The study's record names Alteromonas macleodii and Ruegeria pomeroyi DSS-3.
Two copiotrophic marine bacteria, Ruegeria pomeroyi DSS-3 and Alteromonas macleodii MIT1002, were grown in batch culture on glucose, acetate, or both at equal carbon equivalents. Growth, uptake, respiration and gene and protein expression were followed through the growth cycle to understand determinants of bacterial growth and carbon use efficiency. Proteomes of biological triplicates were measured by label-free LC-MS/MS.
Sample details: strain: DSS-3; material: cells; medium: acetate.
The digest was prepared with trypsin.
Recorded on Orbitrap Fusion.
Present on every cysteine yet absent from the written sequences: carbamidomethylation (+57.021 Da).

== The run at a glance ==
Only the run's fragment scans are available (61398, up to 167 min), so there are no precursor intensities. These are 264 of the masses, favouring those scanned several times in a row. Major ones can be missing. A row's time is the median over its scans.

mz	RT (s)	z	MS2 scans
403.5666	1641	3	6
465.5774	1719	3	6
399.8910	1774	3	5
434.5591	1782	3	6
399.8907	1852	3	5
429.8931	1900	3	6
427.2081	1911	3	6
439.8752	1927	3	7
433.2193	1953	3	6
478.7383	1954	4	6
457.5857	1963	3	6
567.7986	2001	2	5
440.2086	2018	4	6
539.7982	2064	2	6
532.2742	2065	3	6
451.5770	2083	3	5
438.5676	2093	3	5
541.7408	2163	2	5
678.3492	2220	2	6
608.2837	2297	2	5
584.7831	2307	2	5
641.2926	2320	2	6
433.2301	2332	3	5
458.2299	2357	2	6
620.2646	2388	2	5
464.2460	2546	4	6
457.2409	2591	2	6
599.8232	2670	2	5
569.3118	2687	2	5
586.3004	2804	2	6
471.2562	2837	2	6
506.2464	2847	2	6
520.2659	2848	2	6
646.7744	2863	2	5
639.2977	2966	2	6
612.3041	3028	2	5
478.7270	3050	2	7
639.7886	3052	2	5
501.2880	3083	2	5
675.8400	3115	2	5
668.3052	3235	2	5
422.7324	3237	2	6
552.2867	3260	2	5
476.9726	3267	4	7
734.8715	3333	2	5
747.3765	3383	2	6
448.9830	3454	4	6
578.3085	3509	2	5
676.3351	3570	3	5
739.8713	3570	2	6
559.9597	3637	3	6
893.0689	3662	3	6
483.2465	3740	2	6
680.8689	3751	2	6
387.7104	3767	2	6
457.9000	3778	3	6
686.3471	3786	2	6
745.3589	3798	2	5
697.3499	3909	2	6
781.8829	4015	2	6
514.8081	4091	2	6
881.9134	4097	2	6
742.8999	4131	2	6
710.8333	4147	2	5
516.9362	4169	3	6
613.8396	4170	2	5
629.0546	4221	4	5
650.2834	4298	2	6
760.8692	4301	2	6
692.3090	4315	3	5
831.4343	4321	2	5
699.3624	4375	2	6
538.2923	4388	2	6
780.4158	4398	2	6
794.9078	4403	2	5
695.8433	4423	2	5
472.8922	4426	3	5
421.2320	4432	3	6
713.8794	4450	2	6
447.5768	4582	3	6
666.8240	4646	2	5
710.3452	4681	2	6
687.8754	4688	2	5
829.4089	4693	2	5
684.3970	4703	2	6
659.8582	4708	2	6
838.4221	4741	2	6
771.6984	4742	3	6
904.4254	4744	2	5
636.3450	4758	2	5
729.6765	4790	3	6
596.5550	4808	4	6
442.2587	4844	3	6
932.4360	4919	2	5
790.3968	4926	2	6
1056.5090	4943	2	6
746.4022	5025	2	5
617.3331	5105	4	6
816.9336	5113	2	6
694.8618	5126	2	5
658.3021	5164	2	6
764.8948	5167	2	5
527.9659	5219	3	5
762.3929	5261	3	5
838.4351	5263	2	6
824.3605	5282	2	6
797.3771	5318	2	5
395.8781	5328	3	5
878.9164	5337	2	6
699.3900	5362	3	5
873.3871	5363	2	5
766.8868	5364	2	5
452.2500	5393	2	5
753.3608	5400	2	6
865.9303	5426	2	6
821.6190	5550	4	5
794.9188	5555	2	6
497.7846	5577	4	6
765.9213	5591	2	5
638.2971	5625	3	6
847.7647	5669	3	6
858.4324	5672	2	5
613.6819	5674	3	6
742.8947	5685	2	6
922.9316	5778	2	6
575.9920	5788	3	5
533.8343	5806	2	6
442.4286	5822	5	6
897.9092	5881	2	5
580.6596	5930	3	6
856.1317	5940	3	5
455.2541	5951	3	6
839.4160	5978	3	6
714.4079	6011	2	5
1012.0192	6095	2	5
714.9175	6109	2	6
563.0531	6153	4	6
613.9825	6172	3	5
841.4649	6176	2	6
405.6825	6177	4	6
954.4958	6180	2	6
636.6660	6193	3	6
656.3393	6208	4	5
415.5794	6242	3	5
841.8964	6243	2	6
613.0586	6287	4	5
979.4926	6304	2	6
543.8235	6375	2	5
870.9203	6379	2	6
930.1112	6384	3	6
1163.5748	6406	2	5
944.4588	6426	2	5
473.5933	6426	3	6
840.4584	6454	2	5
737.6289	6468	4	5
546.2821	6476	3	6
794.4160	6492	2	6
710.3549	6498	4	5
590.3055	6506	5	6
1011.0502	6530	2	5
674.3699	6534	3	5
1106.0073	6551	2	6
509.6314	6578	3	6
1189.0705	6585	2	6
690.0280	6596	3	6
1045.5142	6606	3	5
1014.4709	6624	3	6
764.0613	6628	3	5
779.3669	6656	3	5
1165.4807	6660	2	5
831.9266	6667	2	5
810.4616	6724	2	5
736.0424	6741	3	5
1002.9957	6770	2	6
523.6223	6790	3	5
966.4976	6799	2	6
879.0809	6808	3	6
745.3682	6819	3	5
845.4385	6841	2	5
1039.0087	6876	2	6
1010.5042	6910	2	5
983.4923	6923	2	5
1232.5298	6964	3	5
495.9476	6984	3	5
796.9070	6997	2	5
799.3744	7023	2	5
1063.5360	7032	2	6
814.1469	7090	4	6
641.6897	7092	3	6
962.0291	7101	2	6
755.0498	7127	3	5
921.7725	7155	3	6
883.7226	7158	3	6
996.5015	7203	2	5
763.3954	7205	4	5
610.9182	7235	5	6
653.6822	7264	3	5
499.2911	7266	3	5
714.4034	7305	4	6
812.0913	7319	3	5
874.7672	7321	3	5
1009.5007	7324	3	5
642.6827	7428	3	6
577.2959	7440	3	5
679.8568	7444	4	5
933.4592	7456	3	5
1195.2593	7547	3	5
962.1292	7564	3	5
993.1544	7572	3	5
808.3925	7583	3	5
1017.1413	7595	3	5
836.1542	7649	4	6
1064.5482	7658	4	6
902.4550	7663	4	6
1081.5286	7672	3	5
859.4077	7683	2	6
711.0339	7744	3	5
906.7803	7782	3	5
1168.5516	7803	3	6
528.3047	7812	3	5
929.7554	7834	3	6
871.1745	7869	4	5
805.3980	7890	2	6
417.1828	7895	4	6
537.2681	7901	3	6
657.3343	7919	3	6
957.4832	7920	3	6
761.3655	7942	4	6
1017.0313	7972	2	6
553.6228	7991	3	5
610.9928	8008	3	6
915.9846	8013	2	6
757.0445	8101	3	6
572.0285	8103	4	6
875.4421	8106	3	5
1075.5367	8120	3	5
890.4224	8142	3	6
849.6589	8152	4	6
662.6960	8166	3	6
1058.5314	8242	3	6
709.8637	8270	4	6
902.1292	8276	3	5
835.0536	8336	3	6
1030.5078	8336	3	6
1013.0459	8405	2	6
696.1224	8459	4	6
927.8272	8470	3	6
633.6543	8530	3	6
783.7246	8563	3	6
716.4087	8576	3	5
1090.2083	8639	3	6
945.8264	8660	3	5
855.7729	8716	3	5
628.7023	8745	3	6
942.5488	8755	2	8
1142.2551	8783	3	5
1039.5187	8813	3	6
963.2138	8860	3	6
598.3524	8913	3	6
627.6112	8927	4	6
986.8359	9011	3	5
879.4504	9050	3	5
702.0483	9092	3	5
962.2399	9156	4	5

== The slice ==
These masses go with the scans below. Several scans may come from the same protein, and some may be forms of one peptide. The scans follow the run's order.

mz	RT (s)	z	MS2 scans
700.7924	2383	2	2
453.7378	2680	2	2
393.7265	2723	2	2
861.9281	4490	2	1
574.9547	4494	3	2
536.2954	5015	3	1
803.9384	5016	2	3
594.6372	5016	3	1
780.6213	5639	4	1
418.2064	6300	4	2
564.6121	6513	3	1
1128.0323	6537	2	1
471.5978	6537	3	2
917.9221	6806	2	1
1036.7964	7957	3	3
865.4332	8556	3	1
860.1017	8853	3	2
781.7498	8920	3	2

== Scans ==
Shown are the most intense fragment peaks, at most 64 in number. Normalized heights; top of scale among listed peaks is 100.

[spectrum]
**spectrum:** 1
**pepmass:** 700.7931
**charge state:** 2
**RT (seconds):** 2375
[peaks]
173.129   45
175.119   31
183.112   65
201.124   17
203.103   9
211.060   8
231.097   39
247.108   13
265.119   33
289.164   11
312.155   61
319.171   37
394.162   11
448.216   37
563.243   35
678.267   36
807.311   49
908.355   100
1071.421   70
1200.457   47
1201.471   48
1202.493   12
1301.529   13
Top candidate: VTEYTEDDESGR
Assignment confidence: confident
Peak labels: 175.119 [y1] | 319.171 [y3] | 448.216 [y4] | 563.243 [y5] | 678.267 [y6] | 807.311 [y7] | 908.355 [y8] | 1071.421 [y9] | 1200.457 [y10] | 1301.529 [y11] | 201.124 [b2] | 183.112 [b2-18] | 312.155 [b3-18] | 173.129 [a2] | 203.103 [internal TE-28] | 231.097 [internal TE] | 247.108 [internal YT-18] | 265.119 [internal YT] | 394.162 [internal TEY]

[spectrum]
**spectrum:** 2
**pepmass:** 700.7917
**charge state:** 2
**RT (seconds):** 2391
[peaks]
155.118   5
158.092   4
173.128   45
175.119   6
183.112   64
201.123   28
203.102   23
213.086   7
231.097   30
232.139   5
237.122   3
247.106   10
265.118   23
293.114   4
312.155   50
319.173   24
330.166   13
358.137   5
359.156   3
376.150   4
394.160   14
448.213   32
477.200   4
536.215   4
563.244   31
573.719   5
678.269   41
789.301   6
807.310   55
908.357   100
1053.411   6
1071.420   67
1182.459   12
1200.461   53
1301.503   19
Same precursor as scan 1 and at about the same time. Shared peaks include scan 1's y4, y5, y6, y7, y8, y9, y10 and y11.
Top candidate: VTEYTEDDESGR
Assignment confidence: confident
Peak labels: 175.119 [y1] | 232.139 [y2] | 319.173 [y3] | 448.213 [y4] | 563.244 [y5] | 678.269 [y6] | 807.310 [y7] | 908.357 [y8] | 1071.420 [y9] | 536.215 [y9^2+] | 1200.461 [y10] | 1301.503 [y11] | 201.123 [b2] | 330.166 [b3] | 158.092 [y1-17] | 789.301 [y7-18] | 1053.411 [y9-18] | 1182.459 [y10-18] | 183.112 [b2-18] | 312.155 [b3-18] | 173.128 [a2] | 203.102 [internal TE-28] | 213.086 [internal TE-18] | 231.097 [internal TE] | 237.122 [internal YT-28] | 247.106 [internal YT-18] | 265.118 [internal YT] | 293.114 [internal EY] | 376.150 [internal TEY-18] | 394.160 [internal TEY]

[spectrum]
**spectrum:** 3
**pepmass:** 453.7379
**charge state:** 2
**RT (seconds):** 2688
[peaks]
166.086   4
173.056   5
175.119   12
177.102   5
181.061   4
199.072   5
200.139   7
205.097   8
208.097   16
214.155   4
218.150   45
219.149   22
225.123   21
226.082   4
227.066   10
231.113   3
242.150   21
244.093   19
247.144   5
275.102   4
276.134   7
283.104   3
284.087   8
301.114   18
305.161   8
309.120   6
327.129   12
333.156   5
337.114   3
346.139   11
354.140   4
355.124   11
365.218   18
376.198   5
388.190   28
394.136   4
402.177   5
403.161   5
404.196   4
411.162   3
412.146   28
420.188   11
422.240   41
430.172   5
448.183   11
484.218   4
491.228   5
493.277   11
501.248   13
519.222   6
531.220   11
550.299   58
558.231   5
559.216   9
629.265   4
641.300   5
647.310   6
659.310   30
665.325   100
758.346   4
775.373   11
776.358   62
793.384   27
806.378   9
Top candidate: IQDGAGFAK
Assignment confidence: confident
Peak labels: 218.150 [y2] | 365.218 [y3] | 422.240 [y4] | 493.277 [y5] | 247.144 [y5^2+] | 550.299 [y6] | 665.325 [y7] | 793.384 [y8] | 242.150 [b2] | 200.139 [y2-18] | 647.310 [y7-18] | 775.373 [y8-18] | 776.358 [y8-17] | 388.190 [y8-18^2+] | 225.123 [b2-17] | 214.155 [a2] | 173.056 [internal DG] | 177.102 [internal GF-28] | 205.097 [internal GF] | 244.093 [internal QD] | 276.134 [internal AGF] | 301.114 [internal QDG] | 333.156 [internal GAGF]

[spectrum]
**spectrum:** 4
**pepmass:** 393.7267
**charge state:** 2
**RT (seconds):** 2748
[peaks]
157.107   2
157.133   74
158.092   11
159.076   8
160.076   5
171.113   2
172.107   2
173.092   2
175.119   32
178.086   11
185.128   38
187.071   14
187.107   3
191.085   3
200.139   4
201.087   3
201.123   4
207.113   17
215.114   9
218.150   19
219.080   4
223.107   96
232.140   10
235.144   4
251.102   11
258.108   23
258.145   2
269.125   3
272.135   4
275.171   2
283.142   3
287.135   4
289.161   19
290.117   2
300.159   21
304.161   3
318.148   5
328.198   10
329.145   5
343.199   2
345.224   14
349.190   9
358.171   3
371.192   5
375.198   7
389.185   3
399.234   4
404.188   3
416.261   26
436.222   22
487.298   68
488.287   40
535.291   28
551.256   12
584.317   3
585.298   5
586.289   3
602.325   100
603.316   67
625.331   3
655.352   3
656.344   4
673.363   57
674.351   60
Top candidate: LADAALGR
Assignment confidence: confident
Peak labels: 175.119 [y1] | 232.140 [y2] | 345.224 [y3] | 416.261 [y4] | 487.298 [y5] | 602.325 [y6] | 673.363 [y7] | 185.128 [b2] | 300.159 [b3] | 371.192 [b4] | 157.107 [y1-18] | 158.092 [y1-17] | 215.114 [y2-17] | 328.198 [y3-17] | 399.234 [y4-17] | 584.317 [y6-18] | 585.298 [y6-17] | 655.352 [y7-18] | 157.133 [a2] | 343.199 [a4] | 159.076 [internal AD-28] | 171.113 [internal LG] | 187.071 [internal AD] | 258.108 [internal ADA] | 329.145 [internal ADAA]

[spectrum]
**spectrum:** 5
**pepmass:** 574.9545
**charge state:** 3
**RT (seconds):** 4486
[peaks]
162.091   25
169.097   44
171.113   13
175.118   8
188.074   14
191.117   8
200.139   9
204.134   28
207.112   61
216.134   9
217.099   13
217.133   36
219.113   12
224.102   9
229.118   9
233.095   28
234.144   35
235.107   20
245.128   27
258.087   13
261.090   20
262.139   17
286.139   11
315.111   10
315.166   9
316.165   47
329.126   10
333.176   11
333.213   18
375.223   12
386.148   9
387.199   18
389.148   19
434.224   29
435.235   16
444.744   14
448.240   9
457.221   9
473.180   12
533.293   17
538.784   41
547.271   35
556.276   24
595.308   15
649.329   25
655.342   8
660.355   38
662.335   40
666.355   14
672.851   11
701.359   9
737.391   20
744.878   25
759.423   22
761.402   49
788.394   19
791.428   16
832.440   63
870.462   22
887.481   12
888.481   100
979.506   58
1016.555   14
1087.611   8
Top candidate: FSSGPCAKPPVFDVSK
Assignment confidence: confident
Peak labels: 234.144 [y2] | 333.213 [y3] | 448.240 [y4] | 595.308 [y5] | 791.428 [y7] | 888.481 [y8] | 444.744 [y8^2+] | 1087.611 [y10] | 672.851 [y12^2+] | 701.359 [y13^2+] | 744.878 [y14^2+] | 788.394 [y15^2+] | 235.107 [b2] | 216.134 [y2-18] | 870.462 [y8-18] | 217.099 [b2-18] | 207.112 [a2] | 315.111 [internal GPC] | 329.126 [internal PCA] | 386.148 [internal GPCA] | 457.221 [internal PCAK] | 556.276 [internal PPVFD] | 655.342 [internal PPVFDV]
Likely co-fragmented peptide: APFAVEVTEGK [z=2] - 169.097 [b2] | 204.134 [y2] | 316.165 [b3] | 333.176 [y3] | 387.199 [b4] | 434.224 [y4] | 533.293 [y5] | 662.335 [y6] | 761.402 [y7] | 832.440 [y8] | 979.506 [y9]

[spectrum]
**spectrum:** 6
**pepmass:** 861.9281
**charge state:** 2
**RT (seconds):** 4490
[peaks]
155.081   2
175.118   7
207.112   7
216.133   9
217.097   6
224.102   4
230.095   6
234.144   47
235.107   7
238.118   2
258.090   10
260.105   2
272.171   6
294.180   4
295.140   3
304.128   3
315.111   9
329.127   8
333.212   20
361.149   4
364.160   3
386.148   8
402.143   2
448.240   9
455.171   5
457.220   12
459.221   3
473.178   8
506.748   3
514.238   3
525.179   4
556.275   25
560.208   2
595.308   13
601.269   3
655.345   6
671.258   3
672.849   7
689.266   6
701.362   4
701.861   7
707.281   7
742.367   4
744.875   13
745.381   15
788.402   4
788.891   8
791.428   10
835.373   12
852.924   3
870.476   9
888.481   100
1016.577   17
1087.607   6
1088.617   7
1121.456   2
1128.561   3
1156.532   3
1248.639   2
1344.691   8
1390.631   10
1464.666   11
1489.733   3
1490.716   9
The same neutral mass as scan 5, in a different charge state and at about the same time. The peaks in common include that scan's y5, y7, y8, y10, y12^2+, y13^2+, y14^2+ and y15^2+.
Top candidate: FSSGPCAKPPVFDVSK
Assignment confidence: confident
Peak labels: 234.144 [y2] | 333.212 [y3] | 448.240 [y4] | 595.308 [y5] | 791.428 [y7] | 888.481 [y8] | 1016.577 [y9] | 1087.607 [y10] | 1344.691 [y12] | 672.849 [y12^2+] | 701.362 [y13^2+] | 744.875 [y14^2+] | 788.402 [y15^2+] | 235.107 [b2] | 707.281 [b7] | 835.373 [b8] | 1128.561 [b11] | 1390.631 [b13] | 1489.733 [b14] | 216.133 [y2-18] | 870.476 [y8-18] | 217.097 [b2-18] | 304.128 [b3-18] | 361.149 [b4-18] | 689.266 [b7-18] | 207.112 [a2] | 852.924 [parent-18^2+] | 155.081 [internal GP] | 230.095 [internal PC-28] | 258.090 [internal PC] | 294.180 [internal PPV] | 315.111 [internal GPC] | 329.127 [internal PCA] | 386.148 [internal GPCA] | 402.143 [internal SGPC] | 457.220 [internal PCAK] | 459.221 [internal PVFD] | 556.275 [internal PPVFD] | 655.345 [internal PPVFDV] | 745.381 [y14^2+ isotope] | 1088.617 [y10 isotope]

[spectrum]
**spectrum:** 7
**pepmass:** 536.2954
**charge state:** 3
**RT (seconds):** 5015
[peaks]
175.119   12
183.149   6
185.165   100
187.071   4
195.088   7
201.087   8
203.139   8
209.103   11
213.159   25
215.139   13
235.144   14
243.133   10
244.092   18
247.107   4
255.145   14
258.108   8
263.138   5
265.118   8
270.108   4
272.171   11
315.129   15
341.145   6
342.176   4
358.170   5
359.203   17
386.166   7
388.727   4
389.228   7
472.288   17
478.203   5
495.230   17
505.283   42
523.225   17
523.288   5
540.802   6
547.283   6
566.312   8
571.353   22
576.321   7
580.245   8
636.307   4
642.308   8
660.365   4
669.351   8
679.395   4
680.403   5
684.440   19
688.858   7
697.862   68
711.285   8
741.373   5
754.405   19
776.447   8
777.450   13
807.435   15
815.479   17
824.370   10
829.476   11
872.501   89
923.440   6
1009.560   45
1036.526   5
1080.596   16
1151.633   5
Top candidate: VLGGEAAHGMIVLSPR
Assignment confidence: confident
Peak labels: 175.119 [y1] | 272.171 [y2] | 359.203 [y3] | 472.288 [y4] | 571.353 [y5] | 684.440 [y6] | 815.479 [y7] | 872.501 [y8] | 1009.560 [y9] | 505.283 [y9^2+] | 1080.596 [y10] | 540.802 [y10^2+] | 1151.633 [y11] | 576.321 [y11^2+] | 669.351 [y13^2+] | 697.862 [y14^2+] | 754.405 [y15^2+] | 213.159 [b2] | 923.440 [b10] | 1036.526 [b11] | 255.145 [y2-17] | 342.176 [y3-17] | 688.858 [y14-18^2+] | 185.165 [a2] | 187.071 [internal GE] | 195.088 [internal HG] | 201.087 [internal EA] | 209.103 [internal AH] | 244.092 [internal GGE] | 258.108 [internal GEA] | 315.129 [internal GGEA]
Likely co-fragmented peptide: YVFLSEGVR [z=2] - 263.138 [b2] | 523.288 [b4] | 547.283 [y5] | 660.365 [y6] | 807.435 [y7]

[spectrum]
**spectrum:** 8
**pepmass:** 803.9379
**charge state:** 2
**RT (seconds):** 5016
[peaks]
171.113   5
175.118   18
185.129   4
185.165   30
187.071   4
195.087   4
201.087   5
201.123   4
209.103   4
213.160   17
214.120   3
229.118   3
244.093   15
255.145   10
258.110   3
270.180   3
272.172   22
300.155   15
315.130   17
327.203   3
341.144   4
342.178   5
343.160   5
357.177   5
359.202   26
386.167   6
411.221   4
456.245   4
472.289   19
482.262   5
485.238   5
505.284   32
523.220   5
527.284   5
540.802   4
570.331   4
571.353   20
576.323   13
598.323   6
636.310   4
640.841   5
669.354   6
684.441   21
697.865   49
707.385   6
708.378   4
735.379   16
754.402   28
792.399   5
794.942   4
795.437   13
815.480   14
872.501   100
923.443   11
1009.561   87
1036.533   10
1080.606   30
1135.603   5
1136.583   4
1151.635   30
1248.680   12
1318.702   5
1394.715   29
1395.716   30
The same neutral mass as scan 7, in a different charge state and at about the same time. Shared peaks include that scan's y9^2+, y10, y10^2+, y11, y11^2+, y13^2+, y14^2+ and y15^2+.
Top candidate: VLGGEAAHGMIVLSPR
Assignment confidence: confident
Peak labels: 175.118 [y1] | 272.172 [y2] | 359.202 [y3] | 472.289 [y4] | 571.353 [y5] | 684.441 [y6] | 815.480 [y7] | 872.501 [y8] | 1009.561 [y9] | 505.284 [y9^2+] | 1080.606 [y10] | 540.802 [y10^2+] | 1151.635 [y11] | 576.323 [y11^2+] | 640.841 [y12^2+] | 669.354 [y13^2+] | 1394.715 [y14] | 697.865 [y14^2+] | 754.402 [y15^2+] | 213.160 [b2] | 270.180 [b3] | 327.203 [b4] | 456.245 [b5] | 527.284 [b6] | 598.323 [b7] | 735.379 [b8] | 792.399 [b9] | 923.443 [b10] | 1036.533 [b11] | 1135.603 [b12] | 1248.680 [b13] | 255.145 [y2-17] | 342.178 [y3-17] | 185.165 [a2] | 707.385 [a8] | 794.942 [parent-18^2+] | 795.437 [parent-17^2+] | 171.113 [internal LG] | 187.071 [internal GE] | 195.087 [internal HG] | 201.087 [internal EA] | 201.123 [internal LS] | 209.103 [internal AH] | 244.093 [internal GGE] | 258.110 [internal GEA] | 315.130 [internal GGEA] | 357.177 [internal LGGE] | 1395.716 [y14 isotope]

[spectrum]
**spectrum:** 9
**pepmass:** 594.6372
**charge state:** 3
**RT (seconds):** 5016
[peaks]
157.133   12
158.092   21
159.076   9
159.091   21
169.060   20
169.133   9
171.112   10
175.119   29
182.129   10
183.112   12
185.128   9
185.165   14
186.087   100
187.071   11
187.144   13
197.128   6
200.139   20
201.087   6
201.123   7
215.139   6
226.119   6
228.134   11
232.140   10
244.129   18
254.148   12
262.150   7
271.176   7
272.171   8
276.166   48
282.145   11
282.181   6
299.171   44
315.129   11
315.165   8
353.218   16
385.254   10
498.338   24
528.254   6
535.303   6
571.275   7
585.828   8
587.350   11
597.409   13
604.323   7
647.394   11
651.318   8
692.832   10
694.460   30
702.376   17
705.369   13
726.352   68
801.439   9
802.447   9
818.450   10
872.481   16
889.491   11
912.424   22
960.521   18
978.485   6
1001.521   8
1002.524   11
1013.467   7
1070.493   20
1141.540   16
Top candidate: ANLVSGVAGTWPTHDTR
Assignment confidence: confident
Peak labels: 175.119 [y1] | 276.166 [y2] | 528.254 [y4] | 726.352 [y6] | 912.424 [y7] | 1013.467 [y8] | 1070.493 [y9] | 1141.540 [y10] | 571.275 [y10^2+] | 692.832 [y13^2+] | 186.087 [b2] | 299.171 [b3] | 169.060 [b2-17] | 282.145 [b3-17] | 158.092 [a2] | 271.176 [a3] | 159.076 [internal GT] | 171.112 [internal VA] | 200.139 [internal NL-28] | 226.119 [internal VSG-18] | 228.134 [internal NL] | 244.129 [internal VSG] | 315.165 [internal SGVA] | 159.091 [W immonium]
Likely co-fragmented peptide: NAEAVDILEGR [z=2] - 232.140 [y2] | 315.129 [b3] | 587.350 [y5] | 702.376 [y6] | 872.481 [y8] | 1001.521 [y9]

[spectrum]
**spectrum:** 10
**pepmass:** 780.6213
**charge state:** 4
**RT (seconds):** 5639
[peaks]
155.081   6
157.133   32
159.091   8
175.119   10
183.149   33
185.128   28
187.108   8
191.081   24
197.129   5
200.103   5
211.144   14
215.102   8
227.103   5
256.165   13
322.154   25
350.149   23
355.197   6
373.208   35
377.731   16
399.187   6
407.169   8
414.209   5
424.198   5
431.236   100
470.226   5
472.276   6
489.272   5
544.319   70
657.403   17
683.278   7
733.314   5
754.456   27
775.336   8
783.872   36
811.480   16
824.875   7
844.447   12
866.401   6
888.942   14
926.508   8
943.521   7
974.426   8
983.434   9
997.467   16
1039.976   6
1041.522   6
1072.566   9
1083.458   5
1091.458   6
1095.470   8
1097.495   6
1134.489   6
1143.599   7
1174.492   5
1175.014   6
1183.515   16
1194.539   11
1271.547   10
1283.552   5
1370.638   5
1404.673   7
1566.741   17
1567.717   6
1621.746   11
Top candidate: ALAAGDTEHGCTVHEVTSELDDGPILGQAR
Assignment confidence: confident
Peak labels: 175.119 [y1] | 431.236 [y4] | 544.319 [y5] | 657.403 [y6] | 754.456 [y7] | 377.731 [y7^2+] | 811.480 [y8] | 926.508 [y9] | 1041.522 [y10] | 185.128 [b2] | 256.165 [b3] | 866.401 [b9] | 1083.458 [b11] | 775.336 [b15^2+] | 824.875 [b16^2+] | 983.434 [b19^2+] | 1039.976 [b20^2+] | 1097.495 [b21^2+] | 1183.515 [b23^2+] | 414.209 [y4-17] | 974.426 [b19-18^2+] | 157.133 [a2] | 155.081 [internal GP] | 183.149 [internal PI-28] | 200.103 [internal QA] | 211.144 [internal PI]
Likely co-fragmented peptide: DVTTAEVNAAVEAAAK [z=2] - 215.102 [b2] | 844.447 [y9] | 943.521 [y10] | 1072.566 [y11] | 1143.599 [y12]

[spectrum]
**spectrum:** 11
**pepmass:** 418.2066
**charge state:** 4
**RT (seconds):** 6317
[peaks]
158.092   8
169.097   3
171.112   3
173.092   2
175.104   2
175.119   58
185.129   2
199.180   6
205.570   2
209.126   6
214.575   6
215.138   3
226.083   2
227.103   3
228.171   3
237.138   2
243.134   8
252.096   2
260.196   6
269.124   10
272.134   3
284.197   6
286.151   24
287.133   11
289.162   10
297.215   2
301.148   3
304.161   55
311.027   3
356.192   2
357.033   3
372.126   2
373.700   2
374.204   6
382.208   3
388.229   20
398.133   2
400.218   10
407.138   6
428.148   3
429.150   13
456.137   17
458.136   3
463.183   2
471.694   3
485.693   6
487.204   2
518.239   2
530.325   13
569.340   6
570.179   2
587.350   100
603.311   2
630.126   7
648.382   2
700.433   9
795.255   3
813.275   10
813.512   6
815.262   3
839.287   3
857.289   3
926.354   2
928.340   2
Top candidate: no reliable match

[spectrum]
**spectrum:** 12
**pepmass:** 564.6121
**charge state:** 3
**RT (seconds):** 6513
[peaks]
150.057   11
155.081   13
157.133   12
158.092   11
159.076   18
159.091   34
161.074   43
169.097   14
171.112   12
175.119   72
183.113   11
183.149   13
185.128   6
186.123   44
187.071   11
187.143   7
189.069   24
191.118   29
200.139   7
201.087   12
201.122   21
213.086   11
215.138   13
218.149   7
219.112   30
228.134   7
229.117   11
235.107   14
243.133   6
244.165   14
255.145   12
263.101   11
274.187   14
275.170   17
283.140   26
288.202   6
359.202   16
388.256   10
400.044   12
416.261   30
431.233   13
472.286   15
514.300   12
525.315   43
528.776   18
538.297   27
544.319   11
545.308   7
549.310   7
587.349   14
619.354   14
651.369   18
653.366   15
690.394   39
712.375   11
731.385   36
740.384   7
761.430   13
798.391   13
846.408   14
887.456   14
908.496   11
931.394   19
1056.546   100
Top candidate: GMFDGKPLDWELQR
Assignment confidence: confident
Peak labels: 175.119 [y1] | 416.261 [y3] | 545.308 [y4] | 731.385 [y5] | 1056.546 [y8] | 528.776 [y8^2+] | 189.069 [b2] | 846.408 [b8] | 158.092 [y1-17] | 161.074 [a2] | 159.091 [W immonium]

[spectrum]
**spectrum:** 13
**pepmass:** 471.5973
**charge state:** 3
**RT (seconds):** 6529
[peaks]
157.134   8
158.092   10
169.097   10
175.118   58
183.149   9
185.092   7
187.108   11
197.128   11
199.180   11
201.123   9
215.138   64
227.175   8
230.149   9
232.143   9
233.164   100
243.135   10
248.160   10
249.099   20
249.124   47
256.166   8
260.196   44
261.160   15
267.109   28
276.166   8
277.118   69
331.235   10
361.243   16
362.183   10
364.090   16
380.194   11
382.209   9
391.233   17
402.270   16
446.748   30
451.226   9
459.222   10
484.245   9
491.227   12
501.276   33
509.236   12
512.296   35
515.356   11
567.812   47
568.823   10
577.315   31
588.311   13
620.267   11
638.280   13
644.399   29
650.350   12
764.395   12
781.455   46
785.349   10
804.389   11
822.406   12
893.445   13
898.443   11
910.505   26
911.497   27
Top candidate: LFELEHEIAALK
Assignment confidence: confident
Peak labels: 260.196 [y2] | 331.235 [y3] | 402.270 [y4] | 515.356 [y5] | 644.399 [y6] | 781.455 [y7] | 391.233 [y7^2+] | 910.505 [y8] | 512.296 [y9^2+] | 650.350 [y11^2+] | 261.160 [b2] | 898.443 [b7] | 446.748 [y8-18^2+] | 567.812 [y10-18^2+] | 233.164 [a2] | 256.166 [internal IAA] | 362.183 [internal LEH-18] | 380.194 [internal LEH] | 509.236 [internal ELEH]

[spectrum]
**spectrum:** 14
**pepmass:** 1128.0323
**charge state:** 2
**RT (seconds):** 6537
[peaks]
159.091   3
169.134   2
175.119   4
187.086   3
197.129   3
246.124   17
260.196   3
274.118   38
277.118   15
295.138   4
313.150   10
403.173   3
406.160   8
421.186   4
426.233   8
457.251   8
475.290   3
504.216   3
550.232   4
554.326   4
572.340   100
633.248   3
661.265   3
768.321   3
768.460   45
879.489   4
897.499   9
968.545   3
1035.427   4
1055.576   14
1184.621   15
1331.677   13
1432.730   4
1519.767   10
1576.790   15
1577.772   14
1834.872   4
Top candidate: SWFEEGSTFESAEPVPSQLK
Assignment confidence: confident
Peak labels: 260.196 [y2] | 475.290 [y4] | 572.340 [y5] | 768.460 [y7] | 897.499 [y8] | 968.545 [y9] | 1055.576 [y10] | 1184.621 [y11] | 1331.677 [y12] | 1432.730 [y13] | 1519.767 [y14] | 1576.790 [y15] | 1834.872 [y17] | 274.118 [b2] | 421.186 [b3] | 550.232 [b4] | 554.326 [y5-18] | 879.489 [y8-18] | 403.173 [b3-18] | 661.265 [b5-18] | 246.124 [a2] | 169.134 [internal PV-28] | 197.129 [internal PV] | 277.118 [internal FE] | 295.138 [internal PSQ-18] | 313.150 [internal PSQ] | 406.160 [internal FEE] | 426.233 [internal PSQL] | 159.091 [W immonium]

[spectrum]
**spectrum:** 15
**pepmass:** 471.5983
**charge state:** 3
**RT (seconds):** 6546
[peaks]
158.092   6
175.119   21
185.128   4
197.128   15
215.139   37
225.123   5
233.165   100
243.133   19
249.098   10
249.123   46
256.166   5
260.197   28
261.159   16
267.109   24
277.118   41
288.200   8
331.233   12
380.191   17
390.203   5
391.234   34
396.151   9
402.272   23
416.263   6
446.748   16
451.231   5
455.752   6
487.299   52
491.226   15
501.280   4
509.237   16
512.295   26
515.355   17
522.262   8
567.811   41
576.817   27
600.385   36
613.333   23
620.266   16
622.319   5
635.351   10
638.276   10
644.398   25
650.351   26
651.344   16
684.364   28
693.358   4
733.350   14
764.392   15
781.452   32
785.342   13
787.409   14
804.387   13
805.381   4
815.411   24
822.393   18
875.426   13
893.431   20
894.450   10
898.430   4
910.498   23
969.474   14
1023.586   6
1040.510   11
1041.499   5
The same precursor as scan 13 and at about the same time. Recurring here: scan 13's y4, y5, y6, y7, y7^2+, y8, y9^2+ and y11^2+.
Top candidate: LFELEHEIAALK
Assignment confidence: confident
Peak labels: 260.197 [y2] | 331.233 [y3] | 402.272 [y4] | 515.355 [y5] | 644.398 [y6] | 781.452 [y7] | 391.234 [y7^2+] | 910.498 [y8] | 455.752 [y8^2+] | 1023.586 [y9] | 512.295 [y9^2+] | 576.817 [y10^2+] | 650.351 [y11^2+] | 261.159 [b2] | 390.203 [b3] | 898.430 [b7] | 446.748 [y8-18^2+] | 567.811 [y10-18^2+] | 233.165 [a2] | 256.166 [internal IAA] | 380.191 [internal LEH] | 396.151 [internal EHE] | 451.231 [internal HEIA] | 509.237 [internal ELEH]

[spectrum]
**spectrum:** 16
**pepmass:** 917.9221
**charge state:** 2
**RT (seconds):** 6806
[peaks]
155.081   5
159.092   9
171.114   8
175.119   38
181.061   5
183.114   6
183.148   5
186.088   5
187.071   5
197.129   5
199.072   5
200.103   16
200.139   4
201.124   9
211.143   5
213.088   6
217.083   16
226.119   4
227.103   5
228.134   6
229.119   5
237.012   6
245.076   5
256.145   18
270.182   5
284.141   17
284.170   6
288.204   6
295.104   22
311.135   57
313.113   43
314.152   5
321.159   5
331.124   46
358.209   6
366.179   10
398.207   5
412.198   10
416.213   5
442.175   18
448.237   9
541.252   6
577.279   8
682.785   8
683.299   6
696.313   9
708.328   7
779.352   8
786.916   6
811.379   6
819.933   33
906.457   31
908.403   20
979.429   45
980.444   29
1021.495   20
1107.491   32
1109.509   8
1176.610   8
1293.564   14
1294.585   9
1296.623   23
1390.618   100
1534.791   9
Top candidate: unknown

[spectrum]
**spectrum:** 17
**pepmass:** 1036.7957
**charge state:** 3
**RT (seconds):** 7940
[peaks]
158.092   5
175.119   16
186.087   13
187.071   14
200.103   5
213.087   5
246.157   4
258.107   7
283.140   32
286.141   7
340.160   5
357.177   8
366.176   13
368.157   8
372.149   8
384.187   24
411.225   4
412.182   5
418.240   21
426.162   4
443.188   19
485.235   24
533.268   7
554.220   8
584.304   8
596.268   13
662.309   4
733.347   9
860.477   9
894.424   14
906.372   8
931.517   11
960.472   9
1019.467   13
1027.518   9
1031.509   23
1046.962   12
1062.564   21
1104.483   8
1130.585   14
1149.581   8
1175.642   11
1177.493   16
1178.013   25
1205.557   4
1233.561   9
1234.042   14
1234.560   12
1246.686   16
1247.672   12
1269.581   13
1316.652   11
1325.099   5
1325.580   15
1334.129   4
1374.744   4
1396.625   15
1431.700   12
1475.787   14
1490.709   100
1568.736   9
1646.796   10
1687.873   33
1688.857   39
Top candidate: ADANAQAIFDFCDTHDWVANLAEDAATR
Assignment confidence: confident
Peak labels: 175.119 [y1] | 418.240 [y4] | 533.268 [y5] | 662.309 [y6] | 733.347 [y7] | 960.472 [y9] | 1031.509 [y10] | 1130.585 [y11] | 1316.652 [y12] | 1431.700 [y13] | 1568.736 [y14] | 1177.493 [y20^2+] | 1234.042 [y21^2+] | 1269.581 [y22^2+] | 187.071 [b2] | 258.107 [b3] | 372.149 [b4] | 443.188 [b5] | 158.092 [y1-17] | 1325.099 [y23-17^2+] | 426.162 [b5-17] | 554.220 [b6-17]
Likely co-fragmented peptide: DVAAAGVPEDLAAPFWSMAR [z=2] - 246.157 [y2] | 286.141 [b3] | 357.177 [b4] | 485.235 [b6] | 584.304 [b7] | 894.424 [y7] | 1149.581 [y10] | 1490.709 [y13] | 1646.796 [y15]

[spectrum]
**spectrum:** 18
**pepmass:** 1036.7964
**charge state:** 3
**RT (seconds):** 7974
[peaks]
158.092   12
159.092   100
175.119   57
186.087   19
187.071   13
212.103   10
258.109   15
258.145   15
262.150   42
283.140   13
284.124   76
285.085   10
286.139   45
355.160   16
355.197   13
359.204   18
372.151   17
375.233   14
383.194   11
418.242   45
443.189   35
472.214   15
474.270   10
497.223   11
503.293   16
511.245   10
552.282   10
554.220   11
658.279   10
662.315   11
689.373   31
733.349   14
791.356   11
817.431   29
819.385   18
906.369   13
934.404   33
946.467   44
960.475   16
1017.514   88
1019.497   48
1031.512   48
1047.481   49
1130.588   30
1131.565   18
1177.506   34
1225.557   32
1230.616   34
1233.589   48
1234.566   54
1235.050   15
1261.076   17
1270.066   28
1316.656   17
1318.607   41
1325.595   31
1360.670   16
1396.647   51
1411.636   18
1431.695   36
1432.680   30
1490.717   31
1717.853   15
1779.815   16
Same precursor as scan 17. The peaks in common include that scan's y6, y7, y9, y10, y11, y12, y13 and y20^2+.
Top candidate: ADANAQAIFDFCDTHDWVANLAEDAATR
Assignment confidence: confident
Peak labels: 175.119 [y1] | 418.242 [y4] | 662.315 [y6] | 733.349 [y7] | 960.475 [y9] | 1031.512 [y10] | 1130.588 [y11] | 1316.656 [y12] | 1431.695 [y13] | 1177.506 [y20^2+] | 187.071 [b2] | 258.109 [b3] | 372.151 [b4] | 443.189 [b5] | 158.092 [y1-17] | 554.220 [b6-17] | 159.092 [W immonium]

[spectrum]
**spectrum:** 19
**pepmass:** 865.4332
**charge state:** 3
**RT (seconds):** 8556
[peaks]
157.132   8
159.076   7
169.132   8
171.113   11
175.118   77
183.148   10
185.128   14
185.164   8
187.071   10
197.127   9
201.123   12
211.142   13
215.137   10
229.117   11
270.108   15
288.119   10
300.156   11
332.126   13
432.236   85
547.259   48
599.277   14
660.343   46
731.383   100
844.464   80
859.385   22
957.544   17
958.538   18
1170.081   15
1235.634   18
Top candidate: GETINTPSM(+15.99)LAVEDYLLALDWAR
Assignment confidence: fairly confident
Peak labels: 175.118 [y1] | 432.236 [y3] | 547.259 [y4] | 660.343 [y5] | 731.383 [y6] | 844.464 [y7] | 957.544 [y8] | 1235.634 [y10] | 187.071 [b2] | 288.119 [b3] | 270.108 [b3-18] | 159.076 [a2] | 157.132 [internal LA-28] | 171.113 [internal AV] | 185.128 [internal LA] | 197.127 [internal TI-18] | 201.123 [internal VE-28] | 215.137 [internal TI] | 229.117 [internal VE] | 300.156 [internal AVE] | 332.126 [internal PSM(+15.99)]

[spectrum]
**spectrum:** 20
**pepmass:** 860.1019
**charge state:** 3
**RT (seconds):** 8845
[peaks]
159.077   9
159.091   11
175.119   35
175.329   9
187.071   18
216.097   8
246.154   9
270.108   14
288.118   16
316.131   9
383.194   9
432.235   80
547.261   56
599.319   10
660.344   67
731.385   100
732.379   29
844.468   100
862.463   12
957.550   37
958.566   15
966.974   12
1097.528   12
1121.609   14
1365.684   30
Compared with scan 19, the neutral mass is about 15.99 Da lighter. Recurring here: that scan's b3, y1, y3, y4, y5, y6, y7 and y8.
Top candidate: GETINTPSMLAVEDYLLALDWAR
Assignment confidence: confident
Peak labels: 175.119 [y1] | 246.154 [y2] | 432.235 [y3] | 547.261 [y4] | 660.344 [y5] | 731.385 [y6] | 844.468 [y7] | 957.550 [y8] | 732.379 [y12^2+] | 187.071 [b2] | 288.118 [b3] | 270.108 [b3-18] | 383.194 [b4-18] | 1097.528 [b11-18] | 159.077 [a2] | 216.097 [internal NT] | 316.131 [internal PSM] | 599.319 [internal PSMLAV] | 159.091 [W immonium]

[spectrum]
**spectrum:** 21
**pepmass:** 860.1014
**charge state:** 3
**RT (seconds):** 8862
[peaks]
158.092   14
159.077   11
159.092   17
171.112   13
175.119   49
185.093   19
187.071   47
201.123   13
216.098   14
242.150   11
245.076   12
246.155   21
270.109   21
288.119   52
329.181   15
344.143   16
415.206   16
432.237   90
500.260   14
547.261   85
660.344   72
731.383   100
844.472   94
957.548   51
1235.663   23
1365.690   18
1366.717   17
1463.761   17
The same precursor as scan 20 and at about the same time. Shared peaks include scan 20's y1, y2, y3, y4, y5, y6, y7 and y8.
Top candidate: GETINTPSMLAVEDYLLALDWAR
Assignment confidence: confident
Peak labels: 175.119 [y1] | 246.155 [y2] | 432.237 [y3] | 547.261 [y4] | 660.344 [y5] | 731.383 [y6] | 844.472 [y7] | 957.548 [y8] | 1463.761 [y12] | 187.071 [b2] | 288.119 [b3] | 158.092 [y1-17] | 415.206 [y3-17] | 270.109 [b3-18] | 159.077 [a2] | 171.112 [internal AV] | 185.093 [internal PS] | 216.098 [internal NT] | 245.076 [internal ED] | 329.181 [internal TIN] | 344.143 [internal VED] | 159.092 [W immonium]

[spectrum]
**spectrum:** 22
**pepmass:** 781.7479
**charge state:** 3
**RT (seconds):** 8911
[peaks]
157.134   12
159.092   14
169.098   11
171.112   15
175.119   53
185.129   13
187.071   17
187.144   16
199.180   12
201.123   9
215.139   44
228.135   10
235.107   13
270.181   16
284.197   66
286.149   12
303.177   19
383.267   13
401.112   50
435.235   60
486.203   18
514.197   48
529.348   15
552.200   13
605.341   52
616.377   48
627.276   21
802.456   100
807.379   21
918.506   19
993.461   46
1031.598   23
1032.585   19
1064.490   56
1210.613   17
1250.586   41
Top candidate: IGIVPASDTGAVEM(+15.99)ALWSLLGAR
Assignment confidence: fairly confident
Peak labels: 175.119 [y1] | 303.177 [y3] | 529.348 [y5] | 616.377 [y6] | 802.456 [y7] | 171.112 [b2] | 284.197 [b3] | 383.267 [b4] | 286.149 [y3-17] | 228.135 [internal GAV] | 270.181 [internal GIV] | 159.092 [W immonium]

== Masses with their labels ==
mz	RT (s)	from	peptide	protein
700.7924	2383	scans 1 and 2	VTEYTEDDESGR	Extradiol ring-cleavage dioxygenase family protein (Q5LM76)
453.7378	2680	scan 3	IQDGAGFAK	phosphoserine transaminase (Q5LN58)
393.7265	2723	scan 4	LADAALGR	phosphoserine transaminase (Q5LN58)
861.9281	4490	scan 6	FSSGPCAKPPVFDVSK	phosphoserine transaminase (Q5LN58)
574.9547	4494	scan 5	FSSGPCAKPPVFDVSK	phosphoserine transaminase (Q5LN58)
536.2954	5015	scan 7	VLGGEAAHGMIVLSPR	phosphoserine transaminase (Q5LN58)
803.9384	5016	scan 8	VLGGEAAHGMIVLSPR	phosphoserine transaminase (Q5LN58)
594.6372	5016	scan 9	ANLVSGVAGTWPTHDTR	Uncharacterized protein (Q5LUS1)
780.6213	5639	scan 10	ALAAGDTEHGCTVHEVTSELDDGPILGQAR	purN
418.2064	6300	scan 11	no label	-
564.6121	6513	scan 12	GMFDGKPLDWELQR	Uncharacterized protein (Q5LUS1)
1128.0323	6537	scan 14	SWFEEGSTFESAEPVPSQLK	Extradiol ring-cleavage dioxygenase family protein (Q5LM76)
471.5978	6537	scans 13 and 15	LFELEHEIAALK	Uncharacterized protein (Q5LUS1)
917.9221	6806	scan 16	no label	-
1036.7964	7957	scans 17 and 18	ADANAQAIFDFCDTHDWVANLAEDAATR	phosphoserine transaminase (Q5LN58)
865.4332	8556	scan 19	GETINTPSM(+15.99)LAVEDYLLALDWAR	phosphoserine transaminase (Q5LN58)
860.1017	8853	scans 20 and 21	GETINTPSMLAVEDYLLALDWAR	phosphoserine transaminase (Q5LN58)
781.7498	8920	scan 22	IGIVPASDTGAVEM(+15.99)ALWSLLGAR	phosphoserine transaminase (Q5LN58)

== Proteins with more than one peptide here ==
- Scans 1, 2 and 14: 2 peptides of Extradiol ring-cleavage dioxygenase family protein (SPO3688, Q5LM76). These scans cover residues 173-184 and 300-319 of its 326 residues.
- Scans 3, 4, 5, 6, 7, 8, 17, 18, 19, 20, 21 and 22: 7 peptides of phosphoserine transaminase (SPO3354, Q5LN58). These scans cover residues 24-47, 77-99, 202-217, 250-272, 284-311 and 325-333 of its 393 residues.
- Scans 9, 12, 13 and 15: 3 peptides of Uncharacterized protein (SPO0982, Q5LUS1). These scans cover residues 78-94, 250-263 and 290-301 of its 433 residues.